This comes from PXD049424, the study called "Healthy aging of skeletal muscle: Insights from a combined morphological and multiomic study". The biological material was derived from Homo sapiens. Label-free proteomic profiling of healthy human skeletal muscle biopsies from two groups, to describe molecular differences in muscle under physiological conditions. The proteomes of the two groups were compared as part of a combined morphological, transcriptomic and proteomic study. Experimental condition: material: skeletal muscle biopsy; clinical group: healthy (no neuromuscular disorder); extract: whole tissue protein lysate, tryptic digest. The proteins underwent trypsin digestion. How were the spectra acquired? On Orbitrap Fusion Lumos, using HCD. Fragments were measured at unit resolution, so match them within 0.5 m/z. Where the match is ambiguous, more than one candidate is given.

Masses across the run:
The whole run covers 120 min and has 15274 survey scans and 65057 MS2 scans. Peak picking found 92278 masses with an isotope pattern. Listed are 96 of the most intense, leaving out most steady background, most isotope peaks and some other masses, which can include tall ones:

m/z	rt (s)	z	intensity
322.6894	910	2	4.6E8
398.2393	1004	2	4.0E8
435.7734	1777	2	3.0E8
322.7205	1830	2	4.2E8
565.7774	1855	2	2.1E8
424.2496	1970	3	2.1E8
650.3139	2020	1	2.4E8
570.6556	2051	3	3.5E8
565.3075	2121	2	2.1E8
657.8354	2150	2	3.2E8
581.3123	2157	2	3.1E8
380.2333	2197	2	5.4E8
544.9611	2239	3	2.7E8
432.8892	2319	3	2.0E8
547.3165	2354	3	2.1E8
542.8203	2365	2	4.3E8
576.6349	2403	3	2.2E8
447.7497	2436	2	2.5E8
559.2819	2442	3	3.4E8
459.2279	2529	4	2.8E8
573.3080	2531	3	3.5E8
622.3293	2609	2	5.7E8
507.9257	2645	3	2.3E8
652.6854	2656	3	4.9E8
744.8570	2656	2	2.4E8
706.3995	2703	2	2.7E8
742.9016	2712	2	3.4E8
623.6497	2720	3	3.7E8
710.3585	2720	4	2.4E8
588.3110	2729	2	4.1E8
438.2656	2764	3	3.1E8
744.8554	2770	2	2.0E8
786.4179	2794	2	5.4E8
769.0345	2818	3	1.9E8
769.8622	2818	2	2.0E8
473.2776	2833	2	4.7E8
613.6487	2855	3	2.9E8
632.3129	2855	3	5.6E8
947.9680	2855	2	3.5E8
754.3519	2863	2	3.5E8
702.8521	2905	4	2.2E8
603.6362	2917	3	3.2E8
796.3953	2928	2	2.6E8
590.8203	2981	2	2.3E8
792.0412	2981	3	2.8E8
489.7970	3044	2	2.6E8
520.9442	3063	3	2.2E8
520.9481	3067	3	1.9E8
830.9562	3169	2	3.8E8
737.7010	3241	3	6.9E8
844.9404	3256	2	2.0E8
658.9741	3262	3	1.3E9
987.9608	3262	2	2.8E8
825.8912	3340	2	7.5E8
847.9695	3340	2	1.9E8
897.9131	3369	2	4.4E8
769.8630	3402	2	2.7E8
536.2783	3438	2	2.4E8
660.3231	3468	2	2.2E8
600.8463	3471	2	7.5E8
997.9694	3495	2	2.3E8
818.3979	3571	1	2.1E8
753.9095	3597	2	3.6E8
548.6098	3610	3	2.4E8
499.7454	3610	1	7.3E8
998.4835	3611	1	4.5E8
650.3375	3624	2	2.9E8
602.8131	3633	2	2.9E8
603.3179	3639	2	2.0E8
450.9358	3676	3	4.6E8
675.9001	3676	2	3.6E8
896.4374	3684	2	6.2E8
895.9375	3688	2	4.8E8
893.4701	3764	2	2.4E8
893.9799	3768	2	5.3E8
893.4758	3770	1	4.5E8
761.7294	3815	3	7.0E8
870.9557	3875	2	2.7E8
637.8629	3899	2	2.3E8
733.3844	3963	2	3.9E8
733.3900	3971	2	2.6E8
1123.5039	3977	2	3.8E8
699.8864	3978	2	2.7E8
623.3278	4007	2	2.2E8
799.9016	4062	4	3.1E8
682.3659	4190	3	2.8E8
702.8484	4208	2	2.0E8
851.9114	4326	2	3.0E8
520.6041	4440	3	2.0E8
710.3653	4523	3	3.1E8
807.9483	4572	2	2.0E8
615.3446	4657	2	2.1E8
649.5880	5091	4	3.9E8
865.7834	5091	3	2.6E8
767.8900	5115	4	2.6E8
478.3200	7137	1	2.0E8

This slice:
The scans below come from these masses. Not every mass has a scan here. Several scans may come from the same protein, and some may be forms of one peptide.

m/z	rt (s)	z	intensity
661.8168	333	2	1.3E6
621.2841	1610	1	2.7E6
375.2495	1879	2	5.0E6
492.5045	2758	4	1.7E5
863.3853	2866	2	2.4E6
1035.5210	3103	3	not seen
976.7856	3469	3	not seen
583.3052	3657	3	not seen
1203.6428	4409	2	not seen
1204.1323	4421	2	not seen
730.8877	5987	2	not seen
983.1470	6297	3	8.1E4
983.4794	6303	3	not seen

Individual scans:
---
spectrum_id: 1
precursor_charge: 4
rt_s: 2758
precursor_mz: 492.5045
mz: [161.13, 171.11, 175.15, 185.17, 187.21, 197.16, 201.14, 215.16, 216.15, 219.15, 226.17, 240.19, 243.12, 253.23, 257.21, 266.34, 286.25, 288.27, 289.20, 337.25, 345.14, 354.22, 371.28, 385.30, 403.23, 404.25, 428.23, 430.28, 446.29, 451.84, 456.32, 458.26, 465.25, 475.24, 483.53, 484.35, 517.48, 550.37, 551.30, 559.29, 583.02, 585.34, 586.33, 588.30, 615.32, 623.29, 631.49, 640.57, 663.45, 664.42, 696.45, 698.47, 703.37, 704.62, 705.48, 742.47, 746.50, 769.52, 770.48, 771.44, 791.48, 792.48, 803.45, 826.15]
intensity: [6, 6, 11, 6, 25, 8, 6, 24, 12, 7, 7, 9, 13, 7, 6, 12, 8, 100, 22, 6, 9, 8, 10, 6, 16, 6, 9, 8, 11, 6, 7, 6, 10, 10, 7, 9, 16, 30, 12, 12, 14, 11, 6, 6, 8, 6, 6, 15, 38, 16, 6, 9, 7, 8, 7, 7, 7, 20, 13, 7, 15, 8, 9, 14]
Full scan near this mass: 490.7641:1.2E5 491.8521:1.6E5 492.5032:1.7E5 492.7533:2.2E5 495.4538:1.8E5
Labelled peaks:
ion	m/z
a(2)+	161.13
b(2)-H2O+	171.11
y(1)+	175.15
y(2)+	288.27
y(3)-H2O+	385.30
y(3)+	403.23
y(3)+ iso1	404.25
b(4)-H2O+	428.23
b(4)+	446.29
y(8)++	517.48
y(4)+	550.37
y(4)+ iso1	551.30
b(5)+	559.29
y(9)++	583.02
y(10)++	640.57
y(5)+	663.45
y(5)+ iso1	664.42
y(6)+	791.48
y(6)+ iso1	792.48
b(7)+	803.45
y(13)++	826.15
Leading candidate: TSKELEDMNQKLFDLR (prob. 99%)
Source protein: Troponin I, fast skeletal muscle (TNNI2, P48788)

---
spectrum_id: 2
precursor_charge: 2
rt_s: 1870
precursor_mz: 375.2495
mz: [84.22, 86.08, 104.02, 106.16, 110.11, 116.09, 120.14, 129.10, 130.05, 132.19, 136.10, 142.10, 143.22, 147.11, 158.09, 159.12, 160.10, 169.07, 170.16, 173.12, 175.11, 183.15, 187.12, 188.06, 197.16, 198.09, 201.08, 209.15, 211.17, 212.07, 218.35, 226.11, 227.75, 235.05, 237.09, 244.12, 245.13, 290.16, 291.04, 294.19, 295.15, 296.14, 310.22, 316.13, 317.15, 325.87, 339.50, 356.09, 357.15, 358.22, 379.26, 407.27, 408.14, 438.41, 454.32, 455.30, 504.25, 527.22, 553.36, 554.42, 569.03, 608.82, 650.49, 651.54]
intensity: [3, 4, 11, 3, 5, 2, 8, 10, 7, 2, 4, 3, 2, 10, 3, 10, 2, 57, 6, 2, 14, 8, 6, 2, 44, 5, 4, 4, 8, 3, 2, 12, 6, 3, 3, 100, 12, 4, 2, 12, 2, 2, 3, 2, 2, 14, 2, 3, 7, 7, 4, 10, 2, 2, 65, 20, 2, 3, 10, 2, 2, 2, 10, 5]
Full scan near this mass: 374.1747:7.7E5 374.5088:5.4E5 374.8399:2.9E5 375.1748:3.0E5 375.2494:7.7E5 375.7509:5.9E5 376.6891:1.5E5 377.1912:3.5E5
Labelled peaks:
ion	m/z
imm L/I	86.08
y(1)-H2O+	129.10
y(1)+	147.11
a(2)+	169.07
b(2)+	197.16
y(2)-H2O+	226.11
y(2)+	244.12
y(6)++	325.87
y(3)+	357.15
y(4)+	454.32
y(4)+ iso1	455.30
y(5)+	553.36
y(5)+ iso1	554.42
y(6)+	650.49
y(6)+ iso1	651.54
Leading candidate: VPVPIPK (prob. 90%)
Source protein: Titin (TTN, Q8WZ42)

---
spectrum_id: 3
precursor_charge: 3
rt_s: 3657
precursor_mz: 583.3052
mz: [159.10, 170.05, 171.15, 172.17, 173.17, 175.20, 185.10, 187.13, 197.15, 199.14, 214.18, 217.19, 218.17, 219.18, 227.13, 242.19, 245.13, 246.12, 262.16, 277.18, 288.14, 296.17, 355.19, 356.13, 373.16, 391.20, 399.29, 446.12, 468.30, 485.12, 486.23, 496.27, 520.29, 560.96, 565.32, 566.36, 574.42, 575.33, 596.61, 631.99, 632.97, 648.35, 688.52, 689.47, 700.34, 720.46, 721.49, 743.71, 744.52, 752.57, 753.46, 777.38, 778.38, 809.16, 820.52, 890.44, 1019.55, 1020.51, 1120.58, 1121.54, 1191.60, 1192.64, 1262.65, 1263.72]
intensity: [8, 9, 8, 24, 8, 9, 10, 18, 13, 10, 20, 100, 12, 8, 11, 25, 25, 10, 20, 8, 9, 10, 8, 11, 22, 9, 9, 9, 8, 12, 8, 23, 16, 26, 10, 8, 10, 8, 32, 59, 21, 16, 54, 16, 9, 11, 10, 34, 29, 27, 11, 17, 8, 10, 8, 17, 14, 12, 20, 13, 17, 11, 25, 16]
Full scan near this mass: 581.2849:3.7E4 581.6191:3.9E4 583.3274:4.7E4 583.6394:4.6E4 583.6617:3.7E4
Labelled peaks:
ion	m/z
y(1)+	175.20
a(2)+	217.19
b(2)-H2O+	227.13
b(2)+	245.13
y(2)+	262.16
b(3)-H2O+	355.19
b(3)-NH3+ or b(7)-H2O++	356.13
b(3)+	373.16
y(3)+	391.20
b(4)-H2O+	468.30
y(4)+	520.29
y(9)++	560.96
y(10)++	596.61
y(11)++	631.99
y(5)+	648.35
y(12)++	688.52
b(13)++	743.71
y(13)++	752.57
y(6)+	777.38
y(14)++	809.16
y(7)+	890.44
y(8)+	1019.55
y(8)+ iso1	1020.51
y(9)+	1120.58
y(9)+ iso1	1121.54
y(10)+	1191.60
y(10)+ iso1	1192.64
y(11)+	1262.65
y(11)+ iso1	1263.72
Leading candidate: MLQIAATELEKEESR (prob. 99%)
Source protein: Troponin I, fast skeletal muscle (TNNI2, P48788)

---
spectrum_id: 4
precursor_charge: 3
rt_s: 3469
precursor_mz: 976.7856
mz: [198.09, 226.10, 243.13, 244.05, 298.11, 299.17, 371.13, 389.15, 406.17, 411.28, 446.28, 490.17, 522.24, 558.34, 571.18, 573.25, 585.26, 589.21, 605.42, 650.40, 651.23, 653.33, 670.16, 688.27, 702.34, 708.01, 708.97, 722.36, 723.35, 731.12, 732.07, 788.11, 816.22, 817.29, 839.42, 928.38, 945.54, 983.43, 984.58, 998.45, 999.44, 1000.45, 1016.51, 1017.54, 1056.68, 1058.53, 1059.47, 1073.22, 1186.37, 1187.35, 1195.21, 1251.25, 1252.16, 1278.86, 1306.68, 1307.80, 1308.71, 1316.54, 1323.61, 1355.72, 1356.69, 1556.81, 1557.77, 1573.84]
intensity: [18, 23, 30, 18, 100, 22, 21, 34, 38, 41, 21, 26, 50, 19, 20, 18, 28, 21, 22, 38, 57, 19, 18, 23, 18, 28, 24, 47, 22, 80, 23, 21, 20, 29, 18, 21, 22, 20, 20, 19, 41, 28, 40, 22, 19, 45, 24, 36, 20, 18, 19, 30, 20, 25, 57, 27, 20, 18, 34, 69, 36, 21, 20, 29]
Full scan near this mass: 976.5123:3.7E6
Labelled peaks:
ion	m/z
b(2)-NH3+	226.10
b(2)+	243.13
y(2)+	298.11
b(3)-NH3+	389.15
b(3)+	406.17
y(3)+	411.28
y(4)-H2O+	522.24
b(5)-NH3+	573.25
b(6)-NH3+	702.34
b(12)++	731.12
b(7)-NH3+	839.42
b(24)+++ or y(24)-H2O+++	928.38
y(8)+	983.43
b(8)-H2O+	998.45
b(8)-NH3+	999.44
b(8)-NH3+ iso1	1000.45
b(8)+	1016.51
b(8)+ iso1	1017.54
b(21)++	1195.21
b(11)-NH3+	1306.68
b(11)-NH3+ iso1	1307.80
b(23)++	1316.54
b(11)+	1323.61
y(12)+	1355.72
y(12)+ iso1	1356.69
b(13)-NH3+	1556.81
b(13)-NH3+ iso1	1557.77
b(13)+	1573.84
Leading candidate: QNYLAEHC[+57.0215]PPLHIPGSMSEVQELC[+47.9847]K (prob. 40%)
Source protein: Troponin I, fast skeletal muscle (TNNI2, P48788), if the peptide is right

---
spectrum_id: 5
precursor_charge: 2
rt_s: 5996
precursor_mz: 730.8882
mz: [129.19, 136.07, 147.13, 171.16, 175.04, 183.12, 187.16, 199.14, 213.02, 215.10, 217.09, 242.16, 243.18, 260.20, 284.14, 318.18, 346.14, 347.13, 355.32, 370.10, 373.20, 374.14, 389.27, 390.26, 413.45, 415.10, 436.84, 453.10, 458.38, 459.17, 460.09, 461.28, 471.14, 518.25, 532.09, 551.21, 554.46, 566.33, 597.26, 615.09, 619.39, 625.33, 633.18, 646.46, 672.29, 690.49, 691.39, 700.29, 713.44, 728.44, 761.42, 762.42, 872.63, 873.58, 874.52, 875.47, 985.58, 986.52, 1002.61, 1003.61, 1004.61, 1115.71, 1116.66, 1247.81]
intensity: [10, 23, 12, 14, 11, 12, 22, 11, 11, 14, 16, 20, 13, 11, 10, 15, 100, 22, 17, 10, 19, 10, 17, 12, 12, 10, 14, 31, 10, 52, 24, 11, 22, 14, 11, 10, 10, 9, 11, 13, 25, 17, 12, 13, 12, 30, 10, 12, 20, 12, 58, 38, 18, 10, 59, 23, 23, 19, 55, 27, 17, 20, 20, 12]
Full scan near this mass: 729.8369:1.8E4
Labelled peaks:
ion	m/z
y(1)-H2O+	129.19
y(1)+	147.13
a(2)+	187.16
b(2)+	215.10
a(3)+	318.18
b(3)+	346.14
y(3)+	389.27
b(4)+	459.17
y(4)+	518.25
y(5)+	619.39
y(6)+	690.49
y(6)+ iso1	691.39
b(6)+	700.29
y(7)+	761.42
y(8)+	874.52
y(8)+ iso1	875.47
y(9)-NH3+	985.58
y(9)+	1002.61
y(9)+ iso1	1003.61
y(10)+	1115.71
Leading candidate: [+27.9949]-SVMLQIAATELEK (prob. 80%)
Source protein: Troponin I, fast skeletal muscle (TNNI2, P48788), if the peptide is right

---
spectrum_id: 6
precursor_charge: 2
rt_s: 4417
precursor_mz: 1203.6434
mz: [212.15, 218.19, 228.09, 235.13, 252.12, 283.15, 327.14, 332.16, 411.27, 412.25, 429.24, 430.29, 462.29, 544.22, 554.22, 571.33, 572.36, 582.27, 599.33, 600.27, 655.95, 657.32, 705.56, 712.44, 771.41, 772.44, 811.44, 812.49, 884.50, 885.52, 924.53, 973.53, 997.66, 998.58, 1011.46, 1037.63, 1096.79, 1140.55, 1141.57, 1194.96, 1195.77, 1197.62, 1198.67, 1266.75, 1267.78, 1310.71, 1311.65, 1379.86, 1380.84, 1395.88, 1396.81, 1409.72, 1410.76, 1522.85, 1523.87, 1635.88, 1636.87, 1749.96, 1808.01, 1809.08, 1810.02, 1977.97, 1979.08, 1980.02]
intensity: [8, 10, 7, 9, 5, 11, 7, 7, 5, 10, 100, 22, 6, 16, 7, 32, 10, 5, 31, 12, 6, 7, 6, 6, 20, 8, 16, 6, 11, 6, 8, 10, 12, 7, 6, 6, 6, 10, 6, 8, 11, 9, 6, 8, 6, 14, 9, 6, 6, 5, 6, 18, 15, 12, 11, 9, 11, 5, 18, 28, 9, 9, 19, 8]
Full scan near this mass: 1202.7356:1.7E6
Labelled peaks:
ion	m/z
y(2)+	218.19
b(2)+	235.13
y(3)+	332.16
y(4)-H2O+	411.27
y(4)-NH3+	412.25
y(4)+	429.24
y(4)+ iso1	430.29
b(4)+	462.29
y(5)+	544.22
a(5)+	571.33
b(5)-NH3+	582.27
b(5)+	599.33
b(5)+ iso1	600.27
b(12)++	655.95
y(6)+	657.32
b(13)++	705.56
y(7)+	771.41
y(7)+ iso1	772.44
b(7)+	811.44
b(7)+ iso1	812.49
y(8)+	884.50
y(8)+ iso1	885.52
y(9)+	997.66
y(9)+ iso1	998.58
b(9)+	1011.46
y(10)+	1096.79
b(10)+	1140.55
b(10)+ iso1	1141.57
parent-H2O++	1194.96
b(11)+	1197.62
b(11)+ iso1	1198.67
y(12)+	1266.75
y(12)+ iso1	1267.78
b(12)+	1310.71
b(12)+ iso1	1311.65
y(13)+	1395.88
y(13)+ iso1	1396.81
b(13)+	1409.72
b(13)+ iso1	1410.76
b(14)+	1522.85
b(14)+ iso1	1523.87
b(15)+	1635.88
b(15)+ iso1	1636.87
b(16)+	1749.96
y(17)+	1808.01
b(18)+	1977.97
Leading candidate: YALNHPDTVEGLVLINIDPNAK (prob. 99%)
Source protein: Protein NDRG2 (NDRG2, Q9UN36)

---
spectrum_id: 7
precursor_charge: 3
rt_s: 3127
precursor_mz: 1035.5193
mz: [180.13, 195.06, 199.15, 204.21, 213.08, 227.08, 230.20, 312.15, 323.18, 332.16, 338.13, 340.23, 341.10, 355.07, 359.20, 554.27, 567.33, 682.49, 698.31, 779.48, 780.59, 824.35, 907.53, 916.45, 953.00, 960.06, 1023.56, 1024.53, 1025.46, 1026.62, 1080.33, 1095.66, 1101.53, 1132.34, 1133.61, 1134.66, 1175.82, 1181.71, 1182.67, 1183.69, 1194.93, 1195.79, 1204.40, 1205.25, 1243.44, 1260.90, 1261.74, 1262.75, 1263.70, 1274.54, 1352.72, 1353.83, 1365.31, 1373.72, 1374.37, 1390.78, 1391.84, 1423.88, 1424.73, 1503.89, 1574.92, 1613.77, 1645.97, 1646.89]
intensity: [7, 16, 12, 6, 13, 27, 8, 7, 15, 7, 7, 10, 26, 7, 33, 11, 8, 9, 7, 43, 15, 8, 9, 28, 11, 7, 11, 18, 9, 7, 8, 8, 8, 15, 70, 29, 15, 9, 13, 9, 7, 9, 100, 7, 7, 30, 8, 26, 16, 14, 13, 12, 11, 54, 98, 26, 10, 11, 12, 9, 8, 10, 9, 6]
Labelled peaks:
ion	m/z
b(2)-H2O+	213.08
y(3)+ or b(3)+	359.20
y(6)+	682.49
b(6)+	698.31
y(7)+	779.48
y(7)+ iso1	780.59
b(8)-H2O+	824.35
y(8)+	907.53
y(17)++ or y(26)+++	916.45
y(18)++	960.06
y(19)++	1024.53
y(21)++	1132.34
y(10)+	1133.61
y(10)+ iso1	1134.66
y(22)++	1175.82
y(23)++	1204.40
y(24)++ or b(24)++	1260.90
y(11)+	1262.75
y(11)+ iso1	1263.70
y(26)++ or b(26)++	1373.72
y(12)+	1390.78
y(12)+ iso1	1391.84
y(13)+	1503.89
y(14)+	1574.92
y(15)+	1645.97
y(15)+ iso1	1646.89
Leading candidate: ETQPEIGSSQESADAALKEPEQPPLIPSR (prob. 99%)
Source protein: Beta-taxilin (TXLNB, Q8N3L3)

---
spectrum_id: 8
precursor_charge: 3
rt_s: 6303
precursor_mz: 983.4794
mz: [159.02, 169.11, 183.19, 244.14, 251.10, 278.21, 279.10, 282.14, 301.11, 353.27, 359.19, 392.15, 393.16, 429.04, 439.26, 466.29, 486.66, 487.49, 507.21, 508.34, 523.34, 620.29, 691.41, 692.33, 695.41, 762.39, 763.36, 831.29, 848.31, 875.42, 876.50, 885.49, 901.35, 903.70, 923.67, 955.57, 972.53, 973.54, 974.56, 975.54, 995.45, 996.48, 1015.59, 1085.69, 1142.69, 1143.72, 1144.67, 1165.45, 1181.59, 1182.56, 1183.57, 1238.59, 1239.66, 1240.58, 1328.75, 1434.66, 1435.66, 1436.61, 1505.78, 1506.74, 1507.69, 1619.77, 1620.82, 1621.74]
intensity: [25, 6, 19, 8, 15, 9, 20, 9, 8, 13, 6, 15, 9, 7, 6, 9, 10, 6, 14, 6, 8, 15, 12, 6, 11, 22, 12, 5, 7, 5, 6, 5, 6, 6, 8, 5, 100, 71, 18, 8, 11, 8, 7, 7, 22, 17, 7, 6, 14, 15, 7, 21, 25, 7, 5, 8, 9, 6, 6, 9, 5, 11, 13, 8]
Labelled peaks:
ion	m/z
imm W	159.02
a(2)+	251.10
y(2)+	278.21
b(2)+	279.10
b(3)+	392.15
y(3)+	393.16
y(4)+	507.21
y(4)+ iso1	508.34
b(4)+	523.34
y(5)+	620.29
y(6)+	691.41
y(6)+ iso1	692.33
y(7)+	762.39
y(7)+ iso1	763.36
b(7)+	848.31
y(8)+	875.42
b(15)++	903.70
y(9)-NH3+	955.57
y(9)+	972.53
y(9)+ iso1	973.54
b(8)+	995.45
b(8)+ iso1	996.48
y(10)+	1085.69
y(11)+	1142.69
y(11)+ iso1	1143.72
b(9)+	1181.59
b(10)+	1238.59
y(12)+	1328.75
b(12)+	1434.66
b(12)+ iso1	1435.66
b(13)+	1505.78
b(14)+	1619.77
b(14)+ iso1	1620.82
Leading candidate: DYLMSTHFWGPVANWGLPIAAINDMK picked at isotope +1 (prob. 70%) / DYLMSTHFWGPVAN[+0.9840]WGLPIAAINDMK (prob. 20%)
Source protein: Mitochondrial pyruvate carrier 1 (MPC1, Q9Y5U8)

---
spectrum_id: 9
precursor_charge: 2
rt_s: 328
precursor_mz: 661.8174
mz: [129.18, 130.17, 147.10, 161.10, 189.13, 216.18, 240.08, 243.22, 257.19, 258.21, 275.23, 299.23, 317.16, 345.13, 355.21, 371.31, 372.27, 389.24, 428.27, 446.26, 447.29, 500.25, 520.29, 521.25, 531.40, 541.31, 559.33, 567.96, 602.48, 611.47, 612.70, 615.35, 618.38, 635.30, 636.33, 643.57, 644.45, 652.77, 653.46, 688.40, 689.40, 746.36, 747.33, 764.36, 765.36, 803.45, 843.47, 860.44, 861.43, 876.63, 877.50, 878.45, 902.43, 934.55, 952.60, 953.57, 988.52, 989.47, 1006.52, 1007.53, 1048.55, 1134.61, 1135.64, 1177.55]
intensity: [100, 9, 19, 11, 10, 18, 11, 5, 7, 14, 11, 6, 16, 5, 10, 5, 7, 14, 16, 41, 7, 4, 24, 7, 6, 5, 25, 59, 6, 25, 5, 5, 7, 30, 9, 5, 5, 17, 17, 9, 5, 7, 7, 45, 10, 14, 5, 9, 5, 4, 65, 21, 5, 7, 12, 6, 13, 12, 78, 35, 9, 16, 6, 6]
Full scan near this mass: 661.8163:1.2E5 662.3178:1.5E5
Compared with scan 1, this peptide measures about 644.37 Da lighter. The peaks in common include scan 1's b(4)+, b(5)+ and b(7)+. Moved by the same mass: that scan's y(6)+ to 147.10 (y(1)+ here).
Labelled peaks:
ion	m/z
y(1)-H2O+	129.18
y(1)+	147.10
a(2)+	161.10
b(2)+	189.13
y(2)-H2O+	257.19
y(2)-NH3+	258.21
y(2)+	275.23
b(3)-H2O+	299.23
b(3)+	317.16
y(3)-H2O+	371.31
y(3)-NH3+	372.27
y(3)+	389.24
b(4)-H2O+	428.27
b(4)+	446.26
b(4)+ iso1	447.29
y(4)+	520.29
y(4)+ iso1	521.25
a(5)+	531.40
b(5)-H2O+	541.31
b(5)+	559.33
y(9)++	567.96
y(10)++	611.47
y(5)-NH3+	618.38
y(5)+	635.30
y(5)+ iso1	636.33
parent-H2O++	652.77
b(6)+	688.40
b(6)+ iso1	689.40
y(6)-H2O+	746.36
y(6)+	764.36
y(6)+ iso1	765.36
b(7)+	803.45
y(7)-NH3+	860.44
y(7)-NH3+ iso1	861.43
y(7)+	877.50
y(7)+ iso1	878.45
b(8)+	934.55
y(8)-H2O+	988.52
y(8)+	1006.52
y(8)+ iso1	1007.53
b(9)+	1048.55
y(9)+	1134.61
y(9)+ iso1	1135.64
Leading candidate: TSKELEDMNQK (prob. 99%)
Source protein: Troponin I, fast skeletal muscle (TNNI2, P48788)

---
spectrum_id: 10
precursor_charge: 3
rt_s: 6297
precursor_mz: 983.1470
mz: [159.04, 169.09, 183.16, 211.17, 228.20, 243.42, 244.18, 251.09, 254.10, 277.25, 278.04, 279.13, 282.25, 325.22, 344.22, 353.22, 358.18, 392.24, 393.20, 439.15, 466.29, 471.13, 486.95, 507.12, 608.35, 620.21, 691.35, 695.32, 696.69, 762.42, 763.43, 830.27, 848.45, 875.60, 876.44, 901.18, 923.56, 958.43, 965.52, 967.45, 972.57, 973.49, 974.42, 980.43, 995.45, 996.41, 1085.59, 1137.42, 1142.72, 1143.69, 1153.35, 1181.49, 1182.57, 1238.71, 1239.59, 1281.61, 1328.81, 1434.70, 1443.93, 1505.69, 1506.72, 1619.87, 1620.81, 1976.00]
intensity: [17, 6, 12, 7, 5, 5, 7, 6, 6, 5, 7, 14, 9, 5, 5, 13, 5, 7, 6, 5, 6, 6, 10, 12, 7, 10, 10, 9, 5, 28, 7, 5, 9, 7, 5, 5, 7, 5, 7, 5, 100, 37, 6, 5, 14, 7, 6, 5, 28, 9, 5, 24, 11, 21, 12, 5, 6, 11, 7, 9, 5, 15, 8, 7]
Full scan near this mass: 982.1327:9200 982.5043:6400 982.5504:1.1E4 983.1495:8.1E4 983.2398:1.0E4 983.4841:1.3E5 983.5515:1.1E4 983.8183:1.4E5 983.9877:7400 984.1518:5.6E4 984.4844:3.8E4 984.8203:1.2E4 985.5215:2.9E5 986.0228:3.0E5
Labelled peaks:
ion	m/z
imm W	159.04
a(2)+	251.09
y(4)++	254.10
y(2)+	278.04
b(2)+	279.13
b(3)+	392.24
y(9)++	486.95
y(4)+	507.12
y(5)+ or b(10)++	620.21
y(6)+	691.35
y(7)+	762.42
y(7)+ iso1	763.43
b(7)+	848.45
y(8)+	875.60
y(8)+ iso1	876.44
a(8)+	967.45
y(9)+	972.57
y(9)+ iso1	973.49
b(8)+	995.45
b(8)+ iso1	996.41
y(10)+	1085.59
y(11)+	1142.72
y(11)+ iso1	1143.69
b(9)+	1181.49
b(9)+ iso1	1182.57
b(10)+	1238.71
b(10)+ iso1	1239.59
y(12)+	1328.81
b(12)+	1434.70
b(13)+	1505.69
b(13)+ iso1	1506.72
b(14)+	1619.87
b(14)+ iso1	1620.81
b(17)+	1976.00
Leading candidate: DYLMSTHFWGPVANWGLPIAAINDMK (prob. 99%)
Source protein: Mitochondrial pyruvate carrier 1 (MPC1, Q9Y5U8)

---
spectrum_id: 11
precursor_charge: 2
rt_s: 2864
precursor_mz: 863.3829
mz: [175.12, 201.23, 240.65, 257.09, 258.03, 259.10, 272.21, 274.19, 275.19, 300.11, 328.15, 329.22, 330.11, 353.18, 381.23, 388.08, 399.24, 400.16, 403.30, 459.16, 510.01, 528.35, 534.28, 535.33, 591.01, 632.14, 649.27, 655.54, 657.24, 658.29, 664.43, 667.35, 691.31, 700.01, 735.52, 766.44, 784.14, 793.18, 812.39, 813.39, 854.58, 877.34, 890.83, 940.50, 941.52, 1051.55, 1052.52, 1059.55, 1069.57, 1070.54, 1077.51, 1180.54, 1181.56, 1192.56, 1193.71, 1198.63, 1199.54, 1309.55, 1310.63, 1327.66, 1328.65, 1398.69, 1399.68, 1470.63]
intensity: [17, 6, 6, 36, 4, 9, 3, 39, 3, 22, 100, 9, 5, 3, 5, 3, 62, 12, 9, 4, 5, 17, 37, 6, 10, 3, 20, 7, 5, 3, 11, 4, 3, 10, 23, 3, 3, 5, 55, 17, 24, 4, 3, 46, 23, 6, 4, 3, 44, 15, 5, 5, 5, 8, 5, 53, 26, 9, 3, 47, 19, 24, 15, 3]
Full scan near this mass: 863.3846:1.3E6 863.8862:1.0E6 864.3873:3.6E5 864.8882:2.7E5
Labelled peaks:
ion	m/z
y(1)+	175.12
b(2)+	257.09
y(2)+	274.19
a(3)+	300.11
b(3)+	328.15
b(4)-H2O+	381.23
b(4)+	399.24
b(4)+ iso1	400.16
y(3)+	403.30
b(5)+	528.35
y(4)+	534.28
y(9)-H2O++	591.01
y(5)+	649.27
b(6)+	657.24
y(10)++	664.43
y(11)++	700.01
y(12)++	735.52
y(6)+	812.39
y(6)+ iso1	813.39
parent-H2O++	854.58
y(7)+	940.50
y(7)+ iso1	941.52
y(8)-H2O+	1051.55
b(9)-H2O+	1059.55
y(8)+	1069.57
y(8)+ iso1	1070.54
b(9)+	1077.51
y(9)-H2O+	1180.54
b(10)+	1192.56
b(10)+ iso1	1193.71
y(9)+	1198.63
y(9)+ iso1	1199.54
y(10)-H2O+	1309.55
y(10)+	1327.66
y(10)+ iso1	1328.65
y(11)+	1398.69
y(11)+ iso1	1399.68
Leading candidate: [+27.9949]-IDAAEEEKYDMEVR (prob. 90%)
Source protein: Troponin I, fast skeletal muscle (TNNI2, P48788)

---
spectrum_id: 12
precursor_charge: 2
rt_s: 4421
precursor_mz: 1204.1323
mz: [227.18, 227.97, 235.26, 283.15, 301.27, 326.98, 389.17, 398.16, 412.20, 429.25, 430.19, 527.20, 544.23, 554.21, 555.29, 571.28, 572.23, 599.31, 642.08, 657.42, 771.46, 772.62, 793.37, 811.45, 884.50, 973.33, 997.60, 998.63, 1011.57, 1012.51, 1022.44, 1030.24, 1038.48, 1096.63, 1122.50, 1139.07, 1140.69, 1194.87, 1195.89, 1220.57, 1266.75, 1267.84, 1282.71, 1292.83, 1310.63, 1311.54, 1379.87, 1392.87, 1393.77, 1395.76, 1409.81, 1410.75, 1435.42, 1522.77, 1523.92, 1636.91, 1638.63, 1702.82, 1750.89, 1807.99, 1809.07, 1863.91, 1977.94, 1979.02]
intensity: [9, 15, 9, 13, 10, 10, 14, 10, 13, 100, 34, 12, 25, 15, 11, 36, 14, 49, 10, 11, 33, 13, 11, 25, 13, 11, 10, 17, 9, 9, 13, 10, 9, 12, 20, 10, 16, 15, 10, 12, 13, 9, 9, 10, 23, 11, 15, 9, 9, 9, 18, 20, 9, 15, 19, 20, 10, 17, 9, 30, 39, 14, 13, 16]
Labelled peaks: none made
Leading candidate: no reliable match

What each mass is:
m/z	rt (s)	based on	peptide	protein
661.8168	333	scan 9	TSKELEDMNQK	TNNI2
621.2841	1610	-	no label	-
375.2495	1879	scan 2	VPVPIPK	TTN
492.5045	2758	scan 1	TSKELEDMNQKLFDLR	TNNI2
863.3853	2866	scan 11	[+27.9949]-IDAAEEEKYDMEVR	TNNI2
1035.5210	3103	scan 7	ETQPEIGSSQESADAALKEPEQPPLIPSR	TXLNB
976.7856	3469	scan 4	QNYLAEHC[+57.0215]PPLHIPGSMSEVQELC[+47.9847]K (only a guess)	TNNI2, if the peptide is right
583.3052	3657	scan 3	MLQIAATELEKEESR	TNNI2
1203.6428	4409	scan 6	YALNHPDTVEGLVLINIDPNAK	NDRG2
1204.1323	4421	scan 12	no label	-
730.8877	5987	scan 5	[+27.9949]-SVMLQIAATELEK (uncertain)	TNNI2, if the peptide is right
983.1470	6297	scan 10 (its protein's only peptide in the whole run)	DYLMSTHFWGPVANWGLPIAAINDMK	MPC1 (rests on one peptide)
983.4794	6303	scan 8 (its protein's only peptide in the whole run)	DYLMSTHFWGPVANWGLPIAAINDMK picked at isotope +1 (uncertain)	MPC1 (rests on one peptide)

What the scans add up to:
- Scans 1, 3, 9 and 11: 4 peptides of Troponin I, fast skeletal muscle (TNNI2, P48788). These scans cover residues 22-36, 72-85 and 89-104 of its 182 residues. Scans 4 and 5 may belong here too.